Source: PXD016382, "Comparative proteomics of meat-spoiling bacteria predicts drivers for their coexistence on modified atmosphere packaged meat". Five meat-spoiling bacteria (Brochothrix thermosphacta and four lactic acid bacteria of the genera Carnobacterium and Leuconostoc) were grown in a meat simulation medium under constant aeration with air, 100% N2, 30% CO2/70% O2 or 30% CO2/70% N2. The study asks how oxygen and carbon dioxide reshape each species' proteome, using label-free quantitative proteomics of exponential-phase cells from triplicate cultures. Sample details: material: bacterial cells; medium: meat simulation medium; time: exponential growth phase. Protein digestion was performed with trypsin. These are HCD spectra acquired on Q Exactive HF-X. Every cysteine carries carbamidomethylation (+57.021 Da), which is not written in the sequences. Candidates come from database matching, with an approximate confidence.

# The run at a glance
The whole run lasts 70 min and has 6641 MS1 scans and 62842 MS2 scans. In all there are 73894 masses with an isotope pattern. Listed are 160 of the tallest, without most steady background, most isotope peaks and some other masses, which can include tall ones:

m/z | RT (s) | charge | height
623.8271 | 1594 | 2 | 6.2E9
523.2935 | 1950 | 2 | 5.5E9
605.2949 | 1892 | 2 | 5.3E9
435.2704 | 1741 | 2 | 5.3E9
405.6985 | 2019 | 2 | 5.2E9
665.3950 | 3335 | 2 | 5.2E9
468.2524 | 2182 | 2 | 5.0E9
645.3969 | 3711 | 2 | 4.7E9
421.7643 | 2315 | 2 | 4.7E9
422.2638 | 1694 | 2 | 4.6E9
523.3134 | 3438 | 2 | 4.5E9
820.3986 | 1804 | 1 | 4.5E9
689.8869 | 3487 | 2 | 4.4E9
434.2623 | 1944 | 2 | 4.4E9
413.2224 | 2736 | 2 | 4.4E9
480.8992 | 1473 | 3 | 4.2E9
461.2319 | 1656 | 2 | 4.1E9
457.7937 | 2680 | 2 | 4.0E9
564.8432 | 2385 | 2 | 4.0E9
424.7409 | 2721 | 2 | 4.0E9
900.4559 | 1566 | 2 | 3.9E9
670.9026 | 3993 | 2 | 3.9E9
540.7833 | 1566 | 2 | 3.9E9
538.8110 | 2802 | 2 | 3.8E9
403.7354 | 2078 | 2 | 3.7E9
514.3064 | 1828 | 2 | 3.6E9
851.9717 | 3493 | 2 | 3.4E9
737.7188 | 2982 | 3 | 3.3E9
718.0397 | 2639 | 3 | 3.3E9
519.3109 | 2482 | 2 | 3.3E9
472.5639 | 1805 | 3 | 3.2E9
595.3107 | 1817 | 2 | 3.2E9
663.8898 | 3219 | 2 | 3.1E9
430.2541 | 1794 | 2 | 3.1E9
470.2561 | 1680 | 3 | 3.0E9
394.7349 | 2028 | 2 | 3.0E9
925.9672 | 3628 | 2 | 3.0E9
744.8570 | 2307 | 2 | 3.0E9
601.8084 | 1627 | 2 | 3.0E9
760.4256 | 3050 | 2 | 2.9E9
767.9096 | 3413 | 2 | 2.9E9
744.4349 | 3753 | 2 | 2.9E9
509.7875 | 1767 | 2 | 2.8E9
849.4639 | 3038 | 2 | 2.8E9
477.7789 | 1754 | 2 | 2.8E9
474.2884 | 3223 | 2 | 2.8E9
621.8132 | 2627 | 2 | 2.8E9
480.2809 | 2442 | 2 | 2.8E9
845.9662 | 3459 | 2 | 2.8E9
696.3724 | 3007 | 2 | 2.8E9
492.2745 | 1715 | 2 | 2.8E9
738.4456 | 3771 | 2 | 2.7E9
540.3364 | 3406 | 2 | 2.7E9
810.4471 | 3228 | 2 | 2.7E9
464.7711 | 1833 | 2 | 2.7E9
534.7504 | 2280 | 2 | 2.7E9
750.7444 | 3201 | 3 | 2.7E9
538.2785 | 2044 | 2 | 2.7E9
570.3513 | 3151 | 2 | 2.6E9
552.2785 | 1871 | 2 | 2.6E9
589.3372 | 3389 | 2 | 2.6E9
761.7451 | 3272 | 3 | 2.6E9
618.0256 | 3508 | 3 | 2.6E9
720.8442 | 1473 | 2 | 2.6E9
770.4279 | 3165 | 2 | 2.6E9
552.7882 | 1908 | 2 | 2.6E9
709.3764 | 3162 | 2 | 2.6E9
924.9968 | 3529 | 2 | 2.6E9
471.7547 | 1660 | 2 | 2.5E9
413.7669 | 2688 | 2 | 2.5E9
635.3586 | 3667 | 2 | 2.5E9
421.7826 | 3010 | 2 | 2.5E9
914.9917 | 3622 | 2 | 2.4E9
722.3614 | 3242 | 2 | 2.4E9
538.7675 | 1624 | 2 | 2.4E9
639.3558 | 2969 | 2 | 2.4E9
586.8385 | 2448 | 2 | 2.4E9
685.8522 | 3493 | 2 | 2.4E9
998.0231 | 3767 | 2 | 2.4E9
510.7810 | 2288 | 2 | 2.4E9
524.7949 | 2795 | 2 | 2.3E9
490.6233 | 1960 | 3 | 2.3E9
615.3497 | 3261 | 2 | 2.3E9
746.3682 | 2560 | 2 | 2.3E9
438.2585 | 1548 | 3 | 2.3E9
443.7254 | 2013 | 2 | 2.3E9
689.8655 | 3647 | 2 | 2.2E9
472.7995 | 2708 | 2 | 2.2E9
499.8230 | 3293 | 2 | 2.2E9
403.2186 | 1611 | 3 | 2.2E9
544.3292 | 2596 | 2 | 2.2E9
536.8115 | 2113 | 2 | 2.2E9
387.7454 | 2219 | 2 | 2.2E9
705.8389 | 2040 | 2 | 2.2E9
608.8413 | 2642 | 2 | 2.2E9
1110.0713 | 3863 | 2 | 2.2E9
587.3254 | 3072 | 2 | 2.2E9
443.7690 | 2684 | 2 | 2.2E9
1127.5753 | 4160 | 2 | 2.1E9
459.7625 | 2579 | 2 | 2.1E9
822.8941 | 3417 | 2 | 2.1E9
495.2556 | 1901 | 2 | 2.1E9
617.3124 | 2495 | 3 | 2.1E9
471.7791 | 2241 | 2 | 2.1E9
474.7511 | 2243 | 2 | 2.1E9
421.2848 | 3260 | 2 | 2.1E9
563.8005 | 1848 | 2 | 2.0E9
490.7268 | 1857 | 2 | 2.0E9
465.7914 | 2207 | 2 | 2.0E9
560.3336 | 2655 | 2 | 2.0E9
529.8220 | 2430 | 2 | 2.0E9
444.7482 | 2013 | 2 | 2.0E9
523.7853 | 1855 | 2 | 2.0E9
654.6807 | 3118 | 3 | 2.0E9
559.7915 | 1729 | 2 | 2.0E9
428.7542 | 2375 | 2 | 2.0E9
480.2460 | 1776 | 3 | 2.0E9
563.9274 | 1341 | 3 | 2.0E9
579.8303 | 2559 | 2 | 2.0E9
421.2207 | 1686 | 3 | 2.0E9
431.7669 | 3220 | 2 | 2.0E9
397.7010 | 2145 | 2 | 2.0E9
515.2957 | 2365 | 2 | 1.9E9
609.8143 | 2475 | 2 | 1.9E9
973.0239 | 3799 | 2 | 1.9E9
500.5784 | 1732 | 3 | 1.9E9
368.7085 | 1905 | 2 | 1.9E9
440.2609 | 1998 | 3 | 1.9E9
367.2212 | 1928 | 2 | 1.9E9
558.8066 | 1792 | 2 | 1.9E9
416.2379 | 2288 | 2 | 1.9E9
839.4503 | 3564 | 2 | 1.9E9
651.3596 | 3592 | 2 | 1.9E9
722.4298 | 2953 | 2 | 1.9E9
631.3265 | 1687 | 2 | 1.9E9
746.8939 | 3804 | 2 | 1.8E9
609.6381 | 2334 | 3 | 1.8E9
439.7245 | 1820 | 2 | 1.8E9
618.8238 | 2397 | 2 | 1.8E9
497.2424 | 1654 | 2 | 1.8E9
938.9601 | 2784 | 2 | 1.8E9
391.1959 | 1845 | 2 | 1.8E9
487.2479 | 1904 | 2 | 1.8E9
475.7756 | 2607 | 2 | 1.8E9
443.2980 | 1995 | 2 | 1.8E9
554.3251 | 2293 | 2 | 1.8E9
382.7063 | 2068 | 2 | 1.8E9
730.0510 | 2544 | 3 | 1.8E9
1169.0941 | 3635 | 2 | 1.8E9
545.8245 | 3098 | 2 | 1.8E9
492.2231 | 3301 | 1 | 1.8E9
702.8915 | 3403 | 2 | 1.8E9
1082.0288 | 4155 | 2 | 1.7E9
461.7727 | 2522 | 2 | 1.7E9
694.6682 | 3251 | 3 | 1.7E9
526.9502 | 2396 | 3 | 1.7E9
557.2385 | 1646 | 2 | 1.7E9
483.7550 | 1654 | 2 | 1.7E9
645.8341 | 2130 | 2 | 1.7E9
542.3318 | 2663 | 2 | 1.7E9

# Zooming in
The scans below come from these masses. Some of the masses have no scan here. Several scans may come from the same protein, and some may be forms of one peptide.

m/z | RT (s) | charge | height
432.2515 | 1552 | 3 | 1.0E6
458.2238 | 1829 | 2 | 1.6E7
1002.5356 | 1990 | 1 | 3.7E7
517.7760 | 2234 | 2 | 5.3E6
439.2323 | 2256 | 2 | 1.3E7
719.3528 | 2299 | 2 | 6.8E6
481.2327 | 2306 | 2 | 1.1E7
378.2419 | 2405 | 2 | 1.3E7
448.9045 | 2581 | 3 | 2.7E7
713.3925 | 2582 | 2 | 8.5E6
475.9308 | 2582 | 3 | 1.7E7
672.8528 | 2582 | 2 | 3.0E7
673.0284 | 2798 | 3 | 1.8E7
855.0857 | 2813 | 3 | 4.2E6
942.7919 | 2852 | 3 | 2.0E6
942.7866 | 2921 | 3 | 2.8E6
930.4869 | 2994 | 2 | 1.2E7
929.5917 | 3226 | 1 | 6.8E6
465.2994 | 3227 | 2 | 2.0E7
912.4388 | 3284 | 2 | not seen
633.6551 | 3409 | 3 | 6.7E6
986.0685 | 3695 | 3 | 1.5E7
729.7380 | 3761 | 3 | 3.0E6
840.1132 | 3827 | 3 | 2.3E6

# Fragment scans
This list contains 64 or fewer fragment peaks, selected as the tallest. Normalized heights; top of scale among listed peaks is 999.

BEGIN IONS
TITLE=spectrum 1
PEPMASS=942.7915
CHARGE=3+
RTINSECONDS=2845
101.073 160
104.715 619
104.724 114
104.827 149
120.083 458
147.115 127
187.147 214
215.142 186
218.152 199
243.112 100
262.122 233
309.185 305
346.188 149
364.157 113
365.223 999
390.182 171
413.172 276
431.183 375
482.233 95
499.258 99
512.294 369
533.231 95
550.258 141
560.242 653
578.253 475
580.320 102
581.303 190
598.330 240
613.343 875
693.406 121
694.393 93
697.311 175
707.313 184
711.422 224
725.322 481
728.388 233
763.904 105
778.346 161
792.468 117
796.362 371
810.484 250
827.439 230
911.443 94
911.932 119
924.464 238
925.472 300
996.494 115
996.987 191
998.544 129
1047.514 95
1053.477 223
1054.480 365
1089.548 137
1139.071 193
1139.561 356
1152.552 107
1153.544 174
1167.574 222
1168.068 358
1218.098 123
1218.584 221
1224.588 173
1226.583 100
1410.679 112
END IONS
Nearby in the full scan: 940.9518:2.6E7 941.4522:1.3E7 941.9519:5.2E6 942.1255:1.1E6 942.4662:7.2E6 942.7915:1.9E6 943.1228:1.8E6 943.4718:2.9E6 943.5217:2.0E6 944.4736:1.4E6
Ion assignments: {"immonium F": 120.083, "y23++": 1168.068, "y22++": 1139.561, "b2": 262.122, "y24++": 1218.584, "y19++": 996.987, "b3": 390.182, "immonium Q": 101.073, "y10": 1089.548, "y1": 147.115, "y17++": 911.932, "y20++": 1047.514}
Peptide: FNQTGPSTGIFEADN[+0.9840]GVGHYASNEALK isolated at M+1
Conf.: moderate, 75%
Other possibilities: FNQTGPSTGIFEADNGVGHYASNEALK isolated at M+2 [very low, 15%]
Deamidation and a 13C precursor both add about 1 Da.

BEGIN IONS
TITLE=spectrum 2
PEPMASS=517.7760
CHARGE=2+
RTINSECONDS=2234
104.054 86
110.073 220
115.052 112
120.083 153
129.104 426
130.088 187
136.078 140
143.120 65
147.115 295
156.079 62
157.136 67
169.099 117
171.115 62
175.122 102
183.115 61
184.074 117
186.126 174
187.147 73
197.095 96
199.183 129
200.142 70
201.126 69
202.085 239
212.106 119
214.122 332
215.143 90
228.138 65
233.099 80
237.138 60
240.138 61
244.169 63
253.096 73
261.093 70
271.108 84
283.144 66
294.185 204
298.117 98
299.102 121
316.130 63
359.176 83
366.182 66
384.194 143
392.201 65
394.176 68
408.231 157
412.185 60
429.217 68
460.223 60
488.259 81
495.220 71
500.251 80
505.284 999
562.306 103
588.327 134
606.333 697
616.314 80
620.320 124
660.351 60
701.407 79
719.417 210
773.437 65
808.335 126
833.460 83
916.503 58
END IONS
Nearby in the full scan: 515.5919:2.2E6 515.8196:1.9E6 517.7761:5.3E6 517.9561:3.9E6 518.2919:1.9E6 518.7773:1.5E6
Ion assignments: {"y4": 505.284, "y5": 606.333, "y1-H2O": 129.104, "y1": 147.115, "b3": 202.085, "y6": 719.417, "y2": 294.185, "y1-NH3": 130.088, "y3": 408.231, "immonium F": 120.083, "y5-H2O": 588.327, "b4-NH3": 299.102, "int(PN)": 212.106, "b3-H2O": 184.074, "b2": 115.052, "b4-H2O": 298.117, "int(LT)": 215.143, "int(PNF)": 359.176, "y7": 833.460, "y4-NH3": 488.259, "y6-H2O": 701.407, "int(LT-CO)": 187.147, "int(NL-CO)": 200.142, "b5": 429.217, "int(NL)": 228.138, "b4": 316.130, "b5-NH3": 412.185, "int(TPNF)": 460.223}
Peptide: GGSNLTPNFK
Conf.: very high, 99%

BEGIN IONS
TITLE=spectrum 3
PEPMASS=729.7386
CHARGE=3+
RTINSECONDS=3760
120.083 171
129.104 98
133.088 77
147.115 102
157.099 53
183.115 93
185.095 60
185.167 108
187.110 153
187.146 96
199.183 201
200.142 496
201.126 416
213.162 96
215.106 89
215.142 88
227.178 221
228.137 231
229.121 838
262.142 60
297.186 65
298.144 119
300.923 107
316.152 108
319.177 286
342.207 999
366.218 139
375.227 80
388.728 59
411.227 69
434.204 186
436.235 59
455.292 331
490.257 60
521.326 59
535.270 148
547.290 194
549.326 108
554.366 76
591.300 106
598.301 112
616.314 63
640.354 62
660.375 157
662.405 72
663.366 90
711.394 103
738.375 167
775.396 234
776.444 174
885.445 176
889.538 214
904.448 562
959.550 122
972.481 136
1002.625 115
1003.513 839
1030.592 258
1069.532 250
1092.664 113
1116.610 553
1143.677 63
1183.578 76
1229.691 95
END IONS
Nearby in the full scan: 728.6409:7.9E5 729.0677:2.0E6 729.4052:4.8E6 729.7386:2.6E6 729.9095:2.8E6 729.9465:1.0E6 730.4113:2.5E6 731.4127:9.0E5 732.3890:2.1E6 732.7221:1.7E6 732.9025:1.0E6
Ion assignments: {"a2": 200.142, "y9": 1069.532, "b2": 228.137, "b8": 889.538, "y7": 885.445, "b7": 776.444, "immonium F": 120.083, "y6": 738.375, "y9++": 535.270, "y8": 972.481, "b9": 1002.625, "y5": 591.300, "y1": 147.115, "y1-H2O": 129.104, "b6": 663.366, "y3": 375.227, "y10": 1183.578, "y2": 262.142, "y4": 490.257, "b7++": 388.728, "int(GQLH)": 436.235}
Peptide: NLGQLHIIINPSFFTDLDK isolated at M+2
Conf.: very high, 99%

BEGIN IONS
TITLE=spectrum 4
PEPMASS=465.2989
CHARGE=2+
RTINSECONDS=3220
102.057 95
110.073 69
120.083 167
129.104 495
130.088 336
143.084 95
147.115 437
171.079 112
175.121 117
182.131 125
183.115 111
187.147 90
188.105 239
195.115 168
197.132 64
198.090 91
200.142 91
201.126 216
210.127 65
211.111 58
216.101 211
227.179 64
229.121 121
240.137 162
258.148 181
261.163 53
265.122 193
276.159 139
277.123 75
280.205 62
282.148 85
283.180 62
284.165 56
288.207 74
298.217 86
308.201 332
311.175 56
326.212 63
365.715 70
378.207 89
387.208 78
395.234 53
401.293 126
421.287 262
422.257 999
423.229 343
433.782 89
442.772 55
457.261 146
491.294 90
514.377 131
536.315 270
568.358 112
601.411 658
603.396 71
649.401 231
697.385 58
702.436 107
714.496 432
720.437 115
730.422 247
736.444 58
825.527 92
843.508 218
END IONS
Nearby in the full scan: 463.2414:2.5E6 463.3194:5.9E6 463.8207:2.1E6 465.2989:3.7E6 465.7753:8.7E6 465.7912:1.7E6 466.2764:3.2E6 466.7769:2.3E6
Ion assignments: {"y5": 601.411, "y6": 714.496, "a2": 188.105, "b2": 216.101, "y4": 514.377, "y3": 401.293, "y1": 175.121, "b2-H2O": 198.090, "y2": 288.207, "b3-H2O": 311.175}
Peptide: NTLSLLLR
Conf.: very high, 99%

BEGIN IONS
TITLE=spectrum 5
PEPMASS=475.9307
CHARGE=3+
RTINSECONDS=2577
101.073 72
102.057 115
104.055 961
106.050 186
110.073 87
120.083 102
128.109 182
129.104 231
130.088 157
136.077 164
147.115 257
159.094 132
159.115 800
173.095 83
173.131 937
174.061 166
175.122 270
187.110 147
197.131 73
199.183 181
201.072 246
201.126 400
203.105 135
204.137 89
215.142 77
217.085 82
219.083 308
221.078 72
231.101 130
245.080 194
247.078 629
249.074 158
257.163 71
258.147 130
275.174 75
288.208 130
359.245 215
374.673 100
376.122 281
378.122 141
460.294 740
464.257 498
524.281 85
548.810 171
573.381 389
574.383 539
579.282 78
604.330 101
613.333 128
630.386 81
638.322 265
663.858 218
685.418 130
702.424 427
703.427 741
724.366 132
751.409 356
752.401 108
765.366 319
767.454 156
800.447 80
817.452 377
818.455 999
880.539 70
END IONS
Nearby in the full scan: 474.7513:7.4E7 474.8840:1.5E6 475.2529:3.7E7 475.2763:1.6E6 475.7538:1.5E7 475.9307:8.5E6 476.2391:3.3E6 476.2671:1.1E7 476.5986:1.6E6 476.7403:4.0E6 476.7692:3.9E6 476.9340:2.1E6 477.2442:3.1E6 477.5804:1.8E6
Ion assignments: {"a2": 173.131, "b2": 201.126, "y1": 147.115, "y1-H2O": 129.104, "y11++": 663.858, "y9++": 548.810, "y1-NH3": 130.088, "y6": 767.454, "y2-NH3": 258.147, "y10++": 613.333, "immonium E": 102.057, "y10-H2O++": 604.330, "immonium H": 110.073, "y5": 630.386, "y2": 275.174, "immonium Q": 101.073, "y2-H2O": 257.163, "y7": 880.539}
Peptide: VTESELHELIQK
Conf.: very high, 99%

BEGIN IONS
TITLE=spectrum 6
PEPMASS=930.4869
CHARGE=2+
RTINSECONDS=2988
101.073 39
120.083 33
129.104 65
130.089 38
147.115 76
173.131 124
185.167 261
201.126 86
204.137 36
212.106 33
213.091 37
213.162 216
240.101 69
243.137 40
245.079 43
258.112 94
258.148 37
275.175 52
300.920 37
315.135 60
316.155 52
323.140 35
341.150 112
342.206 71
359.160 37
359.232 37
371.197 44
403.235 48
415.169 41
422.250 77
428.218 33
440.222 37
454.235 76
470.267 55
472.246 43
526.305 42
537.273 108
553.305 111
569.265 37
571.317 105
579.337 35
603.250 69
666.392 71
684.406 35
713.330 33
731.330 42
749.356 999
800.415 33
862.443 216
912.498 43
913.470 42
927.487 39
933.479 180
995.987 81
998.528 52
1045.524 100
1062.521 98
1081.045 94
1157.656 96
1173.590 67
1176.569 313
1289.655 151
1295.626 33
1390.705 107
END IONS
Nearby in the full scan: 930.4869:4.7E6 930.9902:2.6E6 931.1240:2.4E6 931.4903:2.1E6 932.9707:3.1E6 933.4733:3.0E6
Ion assignments: {"y6": 749.356, "y10": 1176.569, "a2": 185.167, "b2": 213.162, "y7": 862.443, "y8": 933.479, "y11": 1289.655, "int(EQT-H2O)": 341.150, "b5-H2O": 553.305, "y4": 537.273, "y12": 1390.705, "b5": 571.317, "y9": 1062.521, "int(EQ)": 258.112, "y3": 422.250, "y1": 147.115, "b6-H2O": 666.392, "b3": 342.206, "int(EQ-H2O)": 240.101, "int(PDDFQ)": 603.250, "y1-H2O": 129.104, "int(NEA)": 315.135, "b4": 470.267, "b9": 998.528, "y2": 275.175, "int(IEQ)": 371.197, "int(IEQT)": 472.246, "int(IE)": 243.137, "immonium Q": 101.073, "b8": 927.487, "y1-NH3": 130.089, "y2-NH3": 258.148, "int(EQT)": 359.160, "int(PD)": 213.091, "b6": 684.406, "immonium F": 120.083, "int(INEA)": 428.218}
Peptide: VIEQTINEALPDDFQK
Conf.: very high, 99%

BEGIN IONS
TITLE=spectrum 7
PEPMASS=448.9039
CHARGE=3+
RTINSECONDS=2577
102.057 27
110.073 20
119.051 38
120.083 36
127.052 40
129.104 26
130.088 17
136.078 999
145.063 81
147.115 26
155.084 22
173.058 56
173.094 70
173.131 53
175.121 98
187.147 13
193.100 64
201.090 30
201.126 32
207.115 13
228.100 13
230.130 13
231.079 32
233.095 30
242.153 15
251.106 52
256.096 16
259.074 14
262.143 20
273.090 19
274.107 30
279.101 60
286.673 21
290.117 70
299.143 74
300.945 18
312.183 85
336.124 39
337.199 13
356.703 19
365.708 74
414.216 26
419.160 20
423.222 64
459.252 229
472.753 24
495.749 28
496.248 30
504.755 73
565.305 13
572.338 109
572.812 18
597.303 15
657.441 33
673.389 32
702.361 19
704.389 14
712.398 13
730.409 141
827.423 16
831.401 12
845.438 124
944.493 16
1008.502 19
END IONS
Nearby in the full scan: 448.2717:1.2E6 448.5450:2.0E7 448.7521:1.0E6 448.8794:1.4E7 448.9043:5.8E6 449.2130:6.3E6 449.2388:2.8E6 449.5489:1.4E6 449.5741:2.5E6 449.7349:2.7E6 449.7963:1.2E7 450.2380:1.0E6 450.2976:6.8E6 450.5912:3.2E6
Ion assignments: {"a2": 173.094, "immonium F": 120.083, "b2": 201.090, "immonium E": 102.057, "y1": 147.115, "y1-H2O": 129.104, "y8++": 472.753, "immonium H": 110.073, "y2": 262.143, "y6": 702.361, "y10++": 572.812, "y1-NH3": 130.088, "y8": 944.493, "y5": 565.305, "y7": 831.401}
Peptide: AESLLEHGFVDK
Conf.: high, 90%
Apparently also in the isolation window: DGYYDGTIFHR [z=3] - b2 173.058, y1 175.121, y2 312.183, b3 336.124, y3 459.252, y4 572.338, y5 673.389, y6 730.409, y7 845.438, y8 1008.502

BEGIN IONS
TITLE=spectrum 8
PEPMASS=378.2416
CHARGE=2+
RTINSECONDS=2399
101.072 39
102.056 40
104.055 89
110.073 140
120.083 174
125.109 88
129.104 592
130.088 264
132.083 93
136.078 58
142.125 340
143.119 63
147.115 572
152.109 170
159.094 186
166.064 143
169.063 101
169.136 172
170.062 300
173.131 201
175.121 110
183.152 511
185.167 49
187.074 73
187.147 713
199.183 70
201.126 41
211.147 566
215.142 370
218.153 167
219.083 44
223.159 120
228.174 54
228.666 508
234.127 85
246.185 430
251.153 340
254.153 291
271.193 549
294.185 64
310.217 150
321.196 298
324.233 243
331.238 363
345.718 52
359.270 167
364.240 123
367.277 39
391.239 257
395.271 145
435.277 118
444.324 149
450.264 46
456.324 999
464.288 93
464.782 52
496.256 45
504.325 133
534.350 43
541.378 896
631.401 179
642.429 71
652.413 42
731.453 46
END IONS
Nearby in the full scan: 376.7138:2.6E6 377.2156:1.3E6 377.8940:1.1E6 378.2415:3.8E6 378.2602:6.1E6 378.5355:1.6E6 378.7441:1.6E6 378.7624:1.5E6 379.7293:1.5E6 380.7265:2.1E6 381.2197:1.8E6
Ion assignments: {"y4": 456.324, "y1-H2O": 129.104, "y1": 147.115, "y4++": 228.666, "y2": 246.185, "y1-NH3": 130.088, "int(IPI)": 324.233, "y3": 359.270, "int(PIV)": 310.217, "b2-H2O": 169.063, "b2": 187.074, "y2-H2O": 228.174, "a1": 102.056}
Peptide: EGIPIVK
Conf.: very high, 99%
Apparently also in the isolation window: LTPILAK [z=2] - b2 215.142, y2 218.153, y3 331.238, y4 444.324, y5 541.378, y6 642.429

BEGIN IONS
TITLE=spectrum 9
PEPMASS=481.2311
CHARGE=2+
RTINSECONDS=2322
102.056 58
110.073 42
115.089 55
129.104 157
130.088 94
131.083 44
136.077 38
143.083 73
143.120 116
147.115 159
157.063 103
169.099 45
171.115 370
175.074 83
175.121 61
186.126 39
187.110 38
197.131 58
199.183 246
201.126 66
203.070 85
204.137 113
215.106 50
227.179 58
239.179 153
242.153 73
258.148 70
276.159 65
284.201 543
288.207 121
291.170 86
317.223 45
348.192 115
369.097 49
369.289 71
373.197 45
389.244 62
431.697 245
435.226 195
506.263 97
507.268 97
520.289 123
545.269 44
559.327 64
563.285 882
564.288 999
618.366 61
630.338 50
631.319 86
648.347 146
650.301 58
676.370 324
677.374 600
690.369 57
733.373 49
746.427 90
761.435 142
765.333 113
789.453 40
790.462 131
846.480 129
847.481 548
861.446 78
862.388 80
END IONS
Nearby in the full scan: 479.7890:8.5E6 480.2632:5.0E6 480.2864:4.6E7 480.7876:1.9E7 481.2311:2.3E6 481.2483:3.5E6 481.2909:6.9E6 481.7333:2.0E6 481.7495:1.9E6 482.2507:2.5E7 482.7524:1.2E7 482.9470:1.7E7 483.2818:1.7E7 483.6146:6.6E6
Ion assignments: {"y7++": 431.697, "y1": 147.115, "y1-H2O": 129.104, "y6": 765.333, "y1-NH3": 130.088, "y7": 862.388, "y2-H2O": 258.148, "y2": 276.159, "immonium E": 102.056, "b2": 197.131, "y5": 650.301}
Peptide: VPDGMWEK
Conf.: high, 90%

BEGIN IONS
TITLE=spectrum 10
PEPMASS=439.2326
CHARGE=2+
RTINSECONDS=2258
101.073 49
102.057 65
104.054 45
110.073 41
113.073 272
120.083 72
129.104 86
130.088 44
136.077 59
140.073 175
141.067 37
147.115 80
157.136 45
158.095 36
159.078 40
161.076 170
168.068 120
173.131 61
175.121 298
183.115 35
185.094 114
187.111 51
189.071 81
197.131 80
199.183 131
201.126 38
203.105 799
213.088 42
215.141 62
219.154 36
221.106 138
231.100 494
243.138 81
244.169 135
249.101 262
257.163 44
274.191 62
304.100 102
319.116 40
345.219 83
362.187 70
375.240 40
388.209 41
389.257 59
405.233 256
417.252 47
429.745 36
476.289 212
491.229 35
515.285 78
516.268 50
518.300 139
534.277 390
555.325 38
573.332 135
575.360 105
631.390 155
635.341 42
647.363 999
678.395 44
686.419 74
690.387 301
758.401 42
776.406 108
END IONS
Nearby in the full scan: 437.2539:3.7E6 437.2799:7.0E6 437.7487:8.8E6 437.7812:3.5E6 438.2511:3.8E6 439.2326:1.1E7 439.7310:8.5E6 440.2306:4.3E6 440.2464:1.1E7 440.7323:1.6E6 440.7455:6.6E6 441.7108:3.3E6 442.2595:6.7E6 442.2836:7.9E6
Ion assignments: {"y5": 647.363, "a2": 203.105, "b2": 231.100, "y4": 534.277, "y1": 175.121, "y3": 405.233, "y6": 776.406, "int(EL)": 243.138, "immonium E": 102.057, "y2": 274.191, "int(EL-CO)": 215.141, "y4-H2O": 516.268, "immonium M": 104.054, "y2-NH3": 257.163, "y6-H2O": 758.401, "b2-H2O": 213.088, "y3-NH3": 388.209, "y1-NH3": 158.095}
Peptide: TELEMVR
Conf.: very high, 99%

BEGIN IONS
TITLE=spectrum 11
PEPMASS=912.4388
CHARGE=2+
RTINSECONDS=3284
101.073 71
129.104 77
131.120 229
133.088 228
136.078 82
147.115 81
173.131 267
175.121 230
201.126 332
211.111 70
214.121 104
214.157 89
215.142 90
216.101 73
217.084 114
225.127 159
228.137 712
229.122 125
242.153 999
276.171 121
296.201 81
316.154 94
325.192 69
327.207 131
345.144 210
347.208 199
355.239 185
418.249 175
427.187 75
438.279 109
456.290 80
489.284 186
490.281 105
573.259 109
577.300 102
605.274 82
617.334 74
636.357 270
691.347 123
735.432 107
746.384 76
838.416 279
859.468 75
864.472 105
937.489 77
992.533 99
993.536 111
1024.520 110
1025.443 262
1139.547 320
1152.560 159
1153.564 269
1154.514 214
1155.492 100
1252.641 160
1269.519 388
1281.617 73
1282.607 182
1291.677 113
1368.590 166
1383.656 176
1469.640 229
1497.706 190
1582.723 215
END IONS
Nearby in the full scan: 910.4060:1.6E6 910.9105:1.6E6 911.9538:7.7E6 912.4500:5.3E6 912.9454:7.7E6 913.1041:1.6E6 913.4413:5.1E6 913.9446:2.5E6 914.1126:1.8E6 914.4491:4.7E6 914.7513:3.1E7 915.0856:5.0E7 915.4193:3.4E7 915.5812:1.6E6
Ion assignments: {"b2": 242.153, "y10": 1269.519, "y8": 1025.443, "y1": 175.121, "y12": 1469.640, "y13": 1582.723, "b3": 355.239, "y11": 1368.590, "b2-NH3": 225.127, "b4-H2O": 438.279, "int(TVD)": 316.154, "a2": 214.157, "y4": 605.274, "b4": 456.290, "immonium Q": 101.073}
Peptide: IQLTVDEGSFEEWDR
Conf.: very high, 99%
Apparently also in the isolation window: INVNTECQEVFAAATR [z=2] - b2 228.137, y2 276.171, b3 327.207, y3 347.208, y4 418.249, y5 489.284, y6 636.357, y8 864.472, y9 992.533, y10 1152.560

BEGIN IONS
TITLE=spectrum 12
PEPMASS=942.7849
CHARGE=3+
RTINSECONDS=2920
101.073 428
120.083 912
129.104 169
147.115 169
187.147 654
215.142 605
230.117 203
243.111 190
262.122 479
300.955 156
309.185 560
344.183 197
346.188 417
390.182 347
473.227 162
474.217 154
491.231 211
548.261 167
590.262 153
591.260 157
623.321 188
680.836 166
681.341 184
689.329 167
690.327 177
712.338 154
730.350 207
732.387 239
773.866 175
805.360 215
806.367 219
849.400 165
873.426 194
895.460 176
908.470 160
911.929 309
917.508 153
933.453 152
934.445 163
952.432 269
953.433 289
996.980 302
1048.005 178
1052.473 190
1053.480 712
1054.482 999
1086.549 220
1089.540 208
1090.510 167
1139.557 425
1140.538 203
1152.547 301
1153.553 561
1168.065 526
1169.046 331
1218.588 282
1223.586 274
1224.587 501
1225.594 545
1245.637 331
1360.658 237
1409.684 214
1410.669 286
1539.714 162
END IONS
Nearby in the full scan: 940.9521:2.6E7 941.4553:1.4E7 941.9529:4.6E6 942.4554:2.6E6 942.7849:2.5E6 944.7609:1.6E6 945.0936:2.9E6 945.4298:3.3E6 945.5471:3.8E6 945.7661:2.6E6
Ion assignments: {"immonium F": 120.083, "y23++": 1168.065, "b2": 262.122, "immonium Q": 101.073, "y22++": 1139.557, "b3": 390.182, "y12": 1245.637, "y17++": 911.929, "y19++": 996.980, "y24++": 1218.588, "y7": 732.387, "y13": 1360.658, "b4": 491.231, "y10": 1089.540, "y12++": 623.321, "y13++ M+1": 681.341, "y8": 895.460, "y15++": 773.866, "y1": 147.115, "y1-H2O": 129.104, "b5": 548.261, "y13++": 680.836, "b4-H2O": 473.227}
Peptide: FNQTGPSTGIFEADN[+0.9840]GVGHYASNEALK isolated at M+1
Conf.: high, 90%

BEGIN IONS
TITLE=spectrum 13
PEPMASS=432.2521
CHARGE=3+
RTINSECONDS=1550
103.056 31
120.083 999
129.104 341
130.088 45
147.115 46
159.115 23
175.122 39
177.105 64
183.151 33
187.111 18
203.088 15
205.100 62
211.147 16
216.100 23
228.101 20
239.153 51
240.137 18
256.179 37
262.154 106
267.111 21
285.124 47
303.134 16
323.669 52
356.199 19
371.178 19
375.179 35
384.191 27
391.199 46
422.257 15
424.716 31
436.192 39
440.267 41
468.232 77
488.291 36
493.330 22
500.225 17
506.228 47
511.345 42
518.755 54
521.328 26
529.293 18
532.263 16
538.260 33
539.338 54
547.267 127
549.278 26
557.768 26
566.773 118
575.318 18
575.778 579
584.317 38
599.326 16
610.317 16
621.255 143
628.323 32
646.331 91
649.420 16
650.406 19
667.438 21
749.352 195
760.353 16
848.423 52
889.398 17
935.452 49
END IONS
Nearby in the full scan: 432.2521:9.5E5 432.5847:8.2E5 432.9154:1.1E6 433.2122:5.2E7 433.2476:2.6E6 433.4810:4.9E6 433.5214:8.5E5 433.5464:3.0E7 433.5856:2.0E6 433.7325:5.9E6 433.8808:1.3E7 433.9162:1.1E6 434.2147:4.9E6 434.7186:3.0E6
Ion assignments: no ion series assigned
Peptide: no confident match

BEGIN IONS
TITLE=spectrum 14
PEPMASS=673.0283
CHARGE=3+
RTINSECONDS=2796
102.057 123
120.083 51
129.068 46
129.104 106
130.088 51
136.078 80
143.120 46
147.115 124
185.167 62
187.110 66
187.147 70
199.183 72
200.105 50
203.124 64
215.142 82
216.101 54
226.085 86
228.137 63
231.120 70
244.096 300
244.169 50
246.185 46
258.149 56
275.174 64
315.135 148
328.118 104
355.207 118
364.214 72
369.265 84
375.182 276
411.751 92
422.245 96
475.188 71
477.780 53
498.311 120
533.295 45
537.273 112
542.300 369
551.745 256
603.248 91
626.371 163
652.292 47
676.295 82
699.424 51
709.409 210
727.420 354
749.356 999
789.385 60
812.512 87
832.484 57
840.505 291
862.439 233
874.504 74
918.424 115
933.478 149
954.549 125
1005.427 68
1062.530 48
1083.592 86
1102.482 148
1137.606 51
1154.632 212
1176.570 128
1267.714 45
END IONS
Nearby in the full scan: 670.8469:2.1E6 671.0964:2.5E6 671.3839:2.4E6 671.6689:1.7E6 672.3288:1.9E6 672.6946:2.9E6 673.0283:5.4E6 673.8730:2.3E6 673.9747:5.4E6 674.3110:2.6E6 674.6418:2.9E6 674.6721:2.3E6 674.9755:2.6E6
Ion assignments: {"y6": 749.356, "b9++": 542.300, "b6": 727.420, "int(NE)": 244.096, "b7": 840.505, "y6++": 375.182, "y7": 862.439, "b10": 1154.632, "b6-H2O": 709.409, "b5": 626.371, "y8": 933.478, "int(NEA)": 315.135, "y10": 1176.570, "b8": 954.549, "y1": 147.115, "immonium E": 102.057, "b4": 498.311, "b6-H2O++": 355.207, "y4": 537.273, "y1-H2O": 129.104, "int(PDD)": 328.118, "y3": 422.245, "b7-H2O++": 411.751, "int(PDDFQ)": 603.248, "a7": 812.512, "b9": 1083.592, "int(NE-H2O)": 226.085, "b3": 369.265, "int(TI)": 215.142, "b6++": 364.214, "int(PDDF)": 475.188, "int(TI-CO)": 187.147, "y2": 275.174, "int(IN)": 228.137, "y2-NH3": 258.149, "int(NE-CO)": 216.101, "b8++": 477.780, "y1-NH3": 130.088, "b10-NH3": 1137.606, "immonium F": 120.083, "a6": 699.424, "y9": 1062.530, "b11": 1267.714, "b9-H2O++": 533.295}
Peptide: RVIEQTINEALPDDFQK isolated at M+1
Conf.: very high, 99%

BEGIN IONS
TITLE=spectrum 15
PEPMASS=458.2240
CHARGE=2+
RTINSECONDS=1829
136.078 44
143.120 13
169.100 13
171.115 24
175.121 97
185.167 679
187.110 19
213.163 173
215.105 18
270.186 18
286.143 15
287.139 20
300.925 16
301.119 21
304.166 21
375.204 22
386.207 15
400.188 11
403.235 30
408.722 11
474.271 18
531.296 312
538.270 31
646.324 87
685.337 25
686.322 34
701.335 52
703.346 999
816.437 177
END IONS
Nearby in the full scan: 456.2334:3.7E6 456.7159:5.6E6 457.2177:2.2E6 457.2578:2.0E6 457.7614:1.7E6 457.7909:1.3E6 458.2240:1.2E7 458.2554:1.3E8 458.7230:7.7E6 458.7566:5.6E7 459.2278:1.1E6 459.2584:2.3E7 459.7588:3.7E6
Ion assignments: {"y1": 175.121, "y5": 701.335, "immonium Y": 136.078, "y4": 538.270, "y3": 375.204, "y2": 304.166, "y2-NH3": 287.139, "a2": 187.110, "b2": 215.105}
Peptide: VDYYAER
Conf.: high, 90%

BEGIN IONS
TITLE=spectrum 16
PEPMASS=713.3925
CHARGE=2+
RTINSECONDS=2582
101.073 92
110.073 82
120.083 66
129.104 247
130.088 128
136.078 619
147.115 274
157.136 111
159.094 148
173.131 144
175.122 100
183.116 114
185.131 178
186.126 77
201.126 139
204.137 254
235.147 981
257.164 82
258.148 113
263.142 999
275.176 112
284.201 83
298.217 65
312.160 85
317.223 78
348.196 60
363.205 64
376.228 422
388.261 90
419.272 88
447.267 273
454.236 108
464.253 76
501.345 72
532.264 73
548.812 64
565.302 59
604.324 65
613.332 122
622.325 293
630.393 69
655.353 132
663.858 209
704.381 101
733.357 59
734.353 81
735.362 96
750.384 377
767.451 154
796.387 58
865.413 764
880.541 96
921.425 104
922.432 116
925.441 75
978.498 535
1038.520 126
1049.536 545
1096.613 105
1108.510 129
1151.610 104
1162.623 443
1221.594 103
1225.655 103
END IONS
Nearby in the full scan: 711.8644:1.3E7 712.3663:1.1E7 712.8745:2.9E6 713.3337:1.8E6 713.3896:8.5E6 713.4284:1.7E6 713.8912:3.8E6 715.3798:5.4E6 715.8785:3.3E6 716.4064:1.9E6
The same neutral mass as scan 5, at another charge and at about the same time. The peaks in common include that scan's y1, y2, y5, y6, y7, y9++, y10++ and y11++.
Ion assignments: {"y1": 147.115, "y1-H2O": 129.104, "y11++": 663.858, "y6": 767.451, "a2": 173.131, "b2": 201.126, "y1-NH3": 130.088, "b9": 1038.520, "y10++": 613.332, "b2-H2O": 183.116, "y2-NH3": 258.148, "y2": 275.176, "y9": 1096.613, "b10": 1151.610, "y10": 1225.655, "parent-H2O++": 704.381, "y7": 880.541, "immonium Q": 101.073, "y3": 388.261, "b3-H2O": 312.160, "y2-H2O": 257.164, "immonium H": 110.073, "b8": 925.441, "y4": 501.345, "y5": 630.393, "y10-H2O++": 604.324, "y9++": 548.812, "b7": 796.387}
Peptide: VTESELHELIQK
Conf.: very high, 99%
Apparently also in the isolation window: YVLAIDQGTTSTR [z=2] - y1 175.122, b2 263.142, y3 363.205, b3 376.228, b4 447.267, y4 464.253, y5 565.302, y6 622.325, y7 750.384, y8 865.413, y9 978.498, y10 1049.536, y11 1162.623

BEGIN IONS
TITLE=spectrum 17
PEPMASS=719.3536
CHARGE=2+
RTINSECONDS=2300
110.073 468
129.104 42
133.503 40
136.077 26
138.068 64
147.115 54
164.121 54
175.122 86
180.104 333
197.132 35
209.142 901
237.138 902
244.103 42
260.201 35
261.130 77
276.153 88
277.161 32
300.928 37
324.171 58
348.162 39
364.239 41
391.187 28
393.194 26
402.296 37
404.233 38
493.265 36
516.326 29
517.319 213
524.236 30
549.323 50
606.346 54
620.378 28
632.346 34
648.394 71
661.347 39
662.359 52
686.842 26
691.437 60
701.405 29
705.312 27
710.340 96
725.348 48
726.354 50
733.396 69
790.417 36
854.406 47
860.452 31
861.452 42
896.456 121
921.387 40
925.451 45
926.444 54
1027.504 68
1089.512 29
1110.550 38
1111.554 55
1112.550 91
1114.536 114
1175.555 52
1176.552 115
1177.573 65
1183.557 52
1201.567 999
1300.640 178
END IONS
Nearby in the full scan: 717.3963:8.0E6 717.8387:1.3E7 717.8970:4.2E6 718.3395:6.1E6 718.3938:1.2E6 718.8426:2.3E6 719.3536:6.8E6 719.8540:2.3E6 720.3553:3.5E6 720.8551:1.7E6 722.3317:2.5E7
Ion assignments: {"y11": 1201.567, "b2": 237.138, "a2": 209.142, "immonium H": 110.073, "y5": 517.319, "y12": 1300.640, "y8": 896.456, "y10": 1114.536, "y1": 175.122, "y7": 733.396, "y9": 1027.504, "b3": 324.171, "y11-H2O": 1183.557, "b8": 921.387, "y4": 404.233, "y6": 632.346, "b5-H2O": 524.236, "b6": 705.312, "immonium Y": 136.077, "b4-H2O": 393.194}
Peptide: HVSSMYTDITAGR
Conf.: very high, 99%

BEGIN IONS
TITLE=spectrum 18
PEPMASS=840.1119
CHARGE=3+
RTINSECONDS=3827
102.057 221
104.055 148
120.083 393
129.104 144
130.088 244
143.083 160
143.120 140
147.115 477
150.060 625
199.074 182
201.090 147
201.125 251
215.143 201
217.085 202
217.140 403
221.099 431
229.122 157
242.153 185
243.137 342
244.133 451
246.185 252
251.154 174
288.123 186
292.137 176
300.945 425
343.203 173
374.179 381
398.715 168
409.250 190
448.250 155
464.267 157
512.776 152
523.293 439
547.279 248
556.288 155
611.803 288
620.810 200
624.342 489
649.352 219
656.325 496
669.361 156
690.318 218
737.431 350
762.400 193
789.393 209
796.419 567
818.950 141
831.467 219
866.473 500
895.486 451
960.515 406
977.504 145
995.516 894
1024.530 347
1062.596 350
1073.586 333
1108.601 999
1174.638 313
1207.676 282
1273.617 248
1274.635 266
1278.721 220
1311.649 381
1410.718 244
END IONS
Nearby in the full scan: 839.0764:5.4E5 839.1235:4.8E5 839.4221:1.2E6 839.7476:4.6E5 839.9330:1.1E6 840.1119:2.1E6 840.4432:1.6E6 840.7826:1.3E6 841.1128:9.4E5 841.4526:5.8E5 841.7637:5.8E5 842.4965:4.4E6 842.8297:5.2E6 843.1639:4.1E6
Ion assignments: {"y9": 1108.601, "y8": 995.516, "b7": 796.419, "y7": 866.473, "b12++": 656.325, "y5": 624.342, "y1": 147.115, "b8": 895.486, "y4": 523.293, "immonium F": 120.083, "b12": 1311.649, "y6": 737.431, "b9": 1024.530, "int(IE)": 243.137, "b11-H2O++": 611.803, "y10": 1207.676, "y2": 246.185, "int(VE-CO)": 201.125, "b10-H2O++": 547.279, "y1-NH3": 130.088, "b13": 1410.718, "immonium E": 102.057, "y11": 1278.721, "b6": 649.352, "int(ES)": 217.085, "int(LT)": 215.143, "b11++": 620.810, "b14++": 762.400, "y3": 409.250, "int(SEA)": 288.123, "int(ES-H2O)": 199.074, "b2": 251.154, "b7++": 398.715, "int(VE)": 229.122, "b4": 464.267, "b10++": 556.288, "b8++": 448.250, "b9++": 512.776, "int(EA)": 201.090, "y8-H2O": 977.504, "y1-H2O": 129.104}
Peptide: LHNVANFVESEAVIEELTNYVK
Conf.: very high, 99%

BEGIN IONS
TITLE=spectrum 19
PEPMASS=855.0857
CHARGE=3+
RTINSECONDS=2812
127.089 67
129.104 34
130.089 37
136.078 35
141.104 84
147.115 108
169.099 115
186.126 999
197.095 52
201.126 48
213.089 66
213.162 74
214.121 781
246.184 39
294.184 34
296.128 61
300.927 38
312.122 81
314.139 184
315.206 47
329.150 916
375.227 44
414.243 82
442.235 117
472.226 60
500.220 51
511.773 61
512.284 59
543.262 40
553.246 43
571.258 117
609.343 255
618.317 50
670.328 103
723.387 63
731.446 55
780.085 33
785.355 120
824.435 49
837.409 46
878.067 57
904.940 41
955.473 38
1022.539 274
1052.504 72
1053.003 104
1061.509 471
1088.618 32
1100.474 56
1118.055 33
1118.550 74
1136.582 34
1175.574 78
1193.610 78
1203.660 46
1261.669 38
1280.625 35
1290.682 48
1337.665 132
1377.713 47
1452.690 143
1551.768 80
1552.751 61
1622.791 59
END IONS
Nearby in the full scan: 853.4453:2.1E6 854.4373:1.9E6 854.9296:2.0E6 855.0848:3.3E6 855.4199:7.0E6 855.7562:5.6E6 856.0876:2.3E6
Ion assignments: {"a2": 186.126, "b3": 329.150, "b2": 214.121, "y20++": 1061.509, "y9": 1022.539, "y5": 609.343, "int(PDT)": 314.139, "y14": 1452.690, "y13": 1337.665, "b4": 442.235, "int(PDTWA)": 571.258, "y1": 147.115, "y20-NH3++": 1053.003, "int(PDTWAV)": 670.328, "a4": 414.243, "b3-NH3": 312.122, "y15": 1551.768, "y11": 1193.610, "y22++": 1175.574, "y21++ M+1": 1118.550, "y20-H2O++": 1052.504, "int(PD)": 213.089, "y6": 723.387, "int(PDT-H2O)": 296.128, "y9++": 511.773, "int(WAVD)": 472.226, "y16": 1622.791, "y4": 512.284, "b2-NH3": 197.095, "int(PDTW)": 500.220, "y7": 824.435, "y3": 375.227, "y17++": 904.940, "y2": 246.184, "y18++": 955.473, "y1-NH3": 130.089, "y1-H2O": 129.104, "y10": 1136.582, "y21++": 1118.055}
Peptide: NVDIPDTWAVDGSGNPTTNPHEVK
Conf.: very high, 99%

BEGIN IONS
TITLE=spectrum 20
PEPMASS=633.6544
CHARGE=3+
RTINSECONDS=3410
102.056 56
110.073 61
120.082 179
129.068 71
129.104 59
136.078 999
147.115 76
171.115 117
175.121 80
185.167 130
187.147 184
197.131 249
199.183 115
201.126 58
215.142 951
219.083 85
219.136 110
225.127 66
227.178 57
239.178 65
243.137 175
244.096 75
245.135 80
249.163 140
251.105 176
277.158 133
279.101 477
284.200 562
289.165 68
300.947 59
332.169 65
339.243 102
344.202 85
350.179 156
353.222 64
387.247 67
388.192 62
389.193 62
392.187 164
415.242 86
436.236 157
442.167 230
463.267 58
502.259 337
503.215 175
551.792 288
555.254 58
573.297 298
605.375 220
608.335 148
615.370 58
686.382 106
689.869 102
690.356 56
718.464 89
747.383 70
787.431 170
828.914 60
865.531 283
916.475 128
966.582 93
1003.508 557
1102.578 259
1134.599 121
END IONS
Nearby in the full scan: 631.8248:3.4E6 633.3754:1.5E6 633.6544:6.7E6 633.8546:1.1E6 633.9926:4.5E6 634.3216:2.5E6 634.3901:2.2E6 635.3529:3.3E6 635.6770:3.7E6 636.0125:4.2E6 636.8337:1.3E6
Ion assignments: {"immonium Y": 136.078, "a2": 215.142, "y8": 1003.508, "int(YD)": 279.101, "y8++": 502.259, "y4": 573.297, "y9++": 551.792, "y9": 1102.578, "int(YDY)": 442.167, "immonium F": 120.082, "int(YD-CO)": 251.105, "b4-H2O": 503.215, "b2": 243.137, "y6": 787.431, "int(IYD)": 392.187, "y3": 436.236, "y10++": 608.335, "int(IY-CO)": 249.163, "int(IY)": 277.158, "y7": 916.475, "y5": 686.382, "y11++": 689.869, "y1": 175.121, "y12++": 747.383, "y2": 289.165, "b2-H2O": 225.127, "b3-H2O": 388.192, "immonium H": 110.073, "y13++": 828.914, "int(IYDY)": 555.254, "a1": 102.056}
Peptide: EIYDYLVSETIHFNR
Conf.: very high, 99%

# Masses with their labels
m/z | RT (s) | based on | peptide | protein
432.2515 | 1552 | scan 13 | no label | -
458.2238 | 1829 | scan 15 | VDYYAER | allD
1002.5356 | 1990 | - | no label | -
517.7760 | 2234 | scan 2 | GGSNLTPNFK | allD
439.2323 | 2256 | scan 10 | TELEMVR | allD
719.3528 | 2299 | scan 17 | HVSSMYTDITAGR | allD
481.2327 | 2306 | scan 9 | VPDGMWEK | accD
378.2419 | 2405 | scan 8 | EGIPIVK | allD
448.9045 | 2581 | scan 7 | AESLLEHGFVDK | accD
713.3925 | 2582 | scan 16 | VTESELHELIQK | allD
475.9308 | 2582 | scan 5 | VTESELHELIQK | allD
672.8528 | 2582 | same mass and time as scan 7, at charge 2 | AESLLEHGFVDK | accD
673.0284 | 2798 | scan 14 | RVIEQTINEALPDDFQK isolated at M+1 | accD
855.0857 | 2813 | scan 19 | NVDIPDTWAVDGSGNPTTNPHEVK | allD
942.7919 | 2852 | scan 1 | FNQTGPSTGIFEADN[+0.9840]GVGHYASNEALK isolated at M+1 (uncertain) | allD
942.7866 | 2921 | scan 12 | FNQTGPSTGIFEADN[+0.9840]GVGHYASNEALK isolated at M+1 | allD
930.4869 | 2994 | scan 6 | VIEQTINEALPDDFQK | accD
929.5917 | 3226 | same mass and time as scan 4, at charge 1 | NTLSLLLR | accD
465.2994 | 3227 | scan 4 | NTLSLLLR | accD
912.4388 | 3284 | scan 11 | IQLTVDEGSFEEWDR | accD
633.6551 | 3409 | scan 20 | EIYDYLVSETIHFNR | allD
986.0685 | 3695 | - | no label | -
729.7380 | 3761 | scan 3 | NLGQLHIIINPSFFTDLDK isolated at M+2 | allD
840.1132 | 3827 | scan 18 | LHNVANFVESEAVIEELTNYVK | UPF0122 protein RAK27_17255 (A0AAW9K744)

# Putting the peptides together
- Scans 1, 2, 3, 5, 8, 10, 12, 15, 16, 17, 19 and 20: 10 peptides of Ureidoglycolate dehydrogenase (allD, A0AAW9JWC5). These scans cover residues 2-20, 55-61, 65-101, 198-221, 253-284 and 325-346 of its 357 residues.
- Scans 4, 6, 7, 9, 11 and 14: 6 peptides of Acetyl-coenzyme A carboxylase carboxyl transferase subunit beta (accD, A0AAW9K127). These scans cover residues 29-36, 70-84, 237-265 and 274-281 of its 283 residues.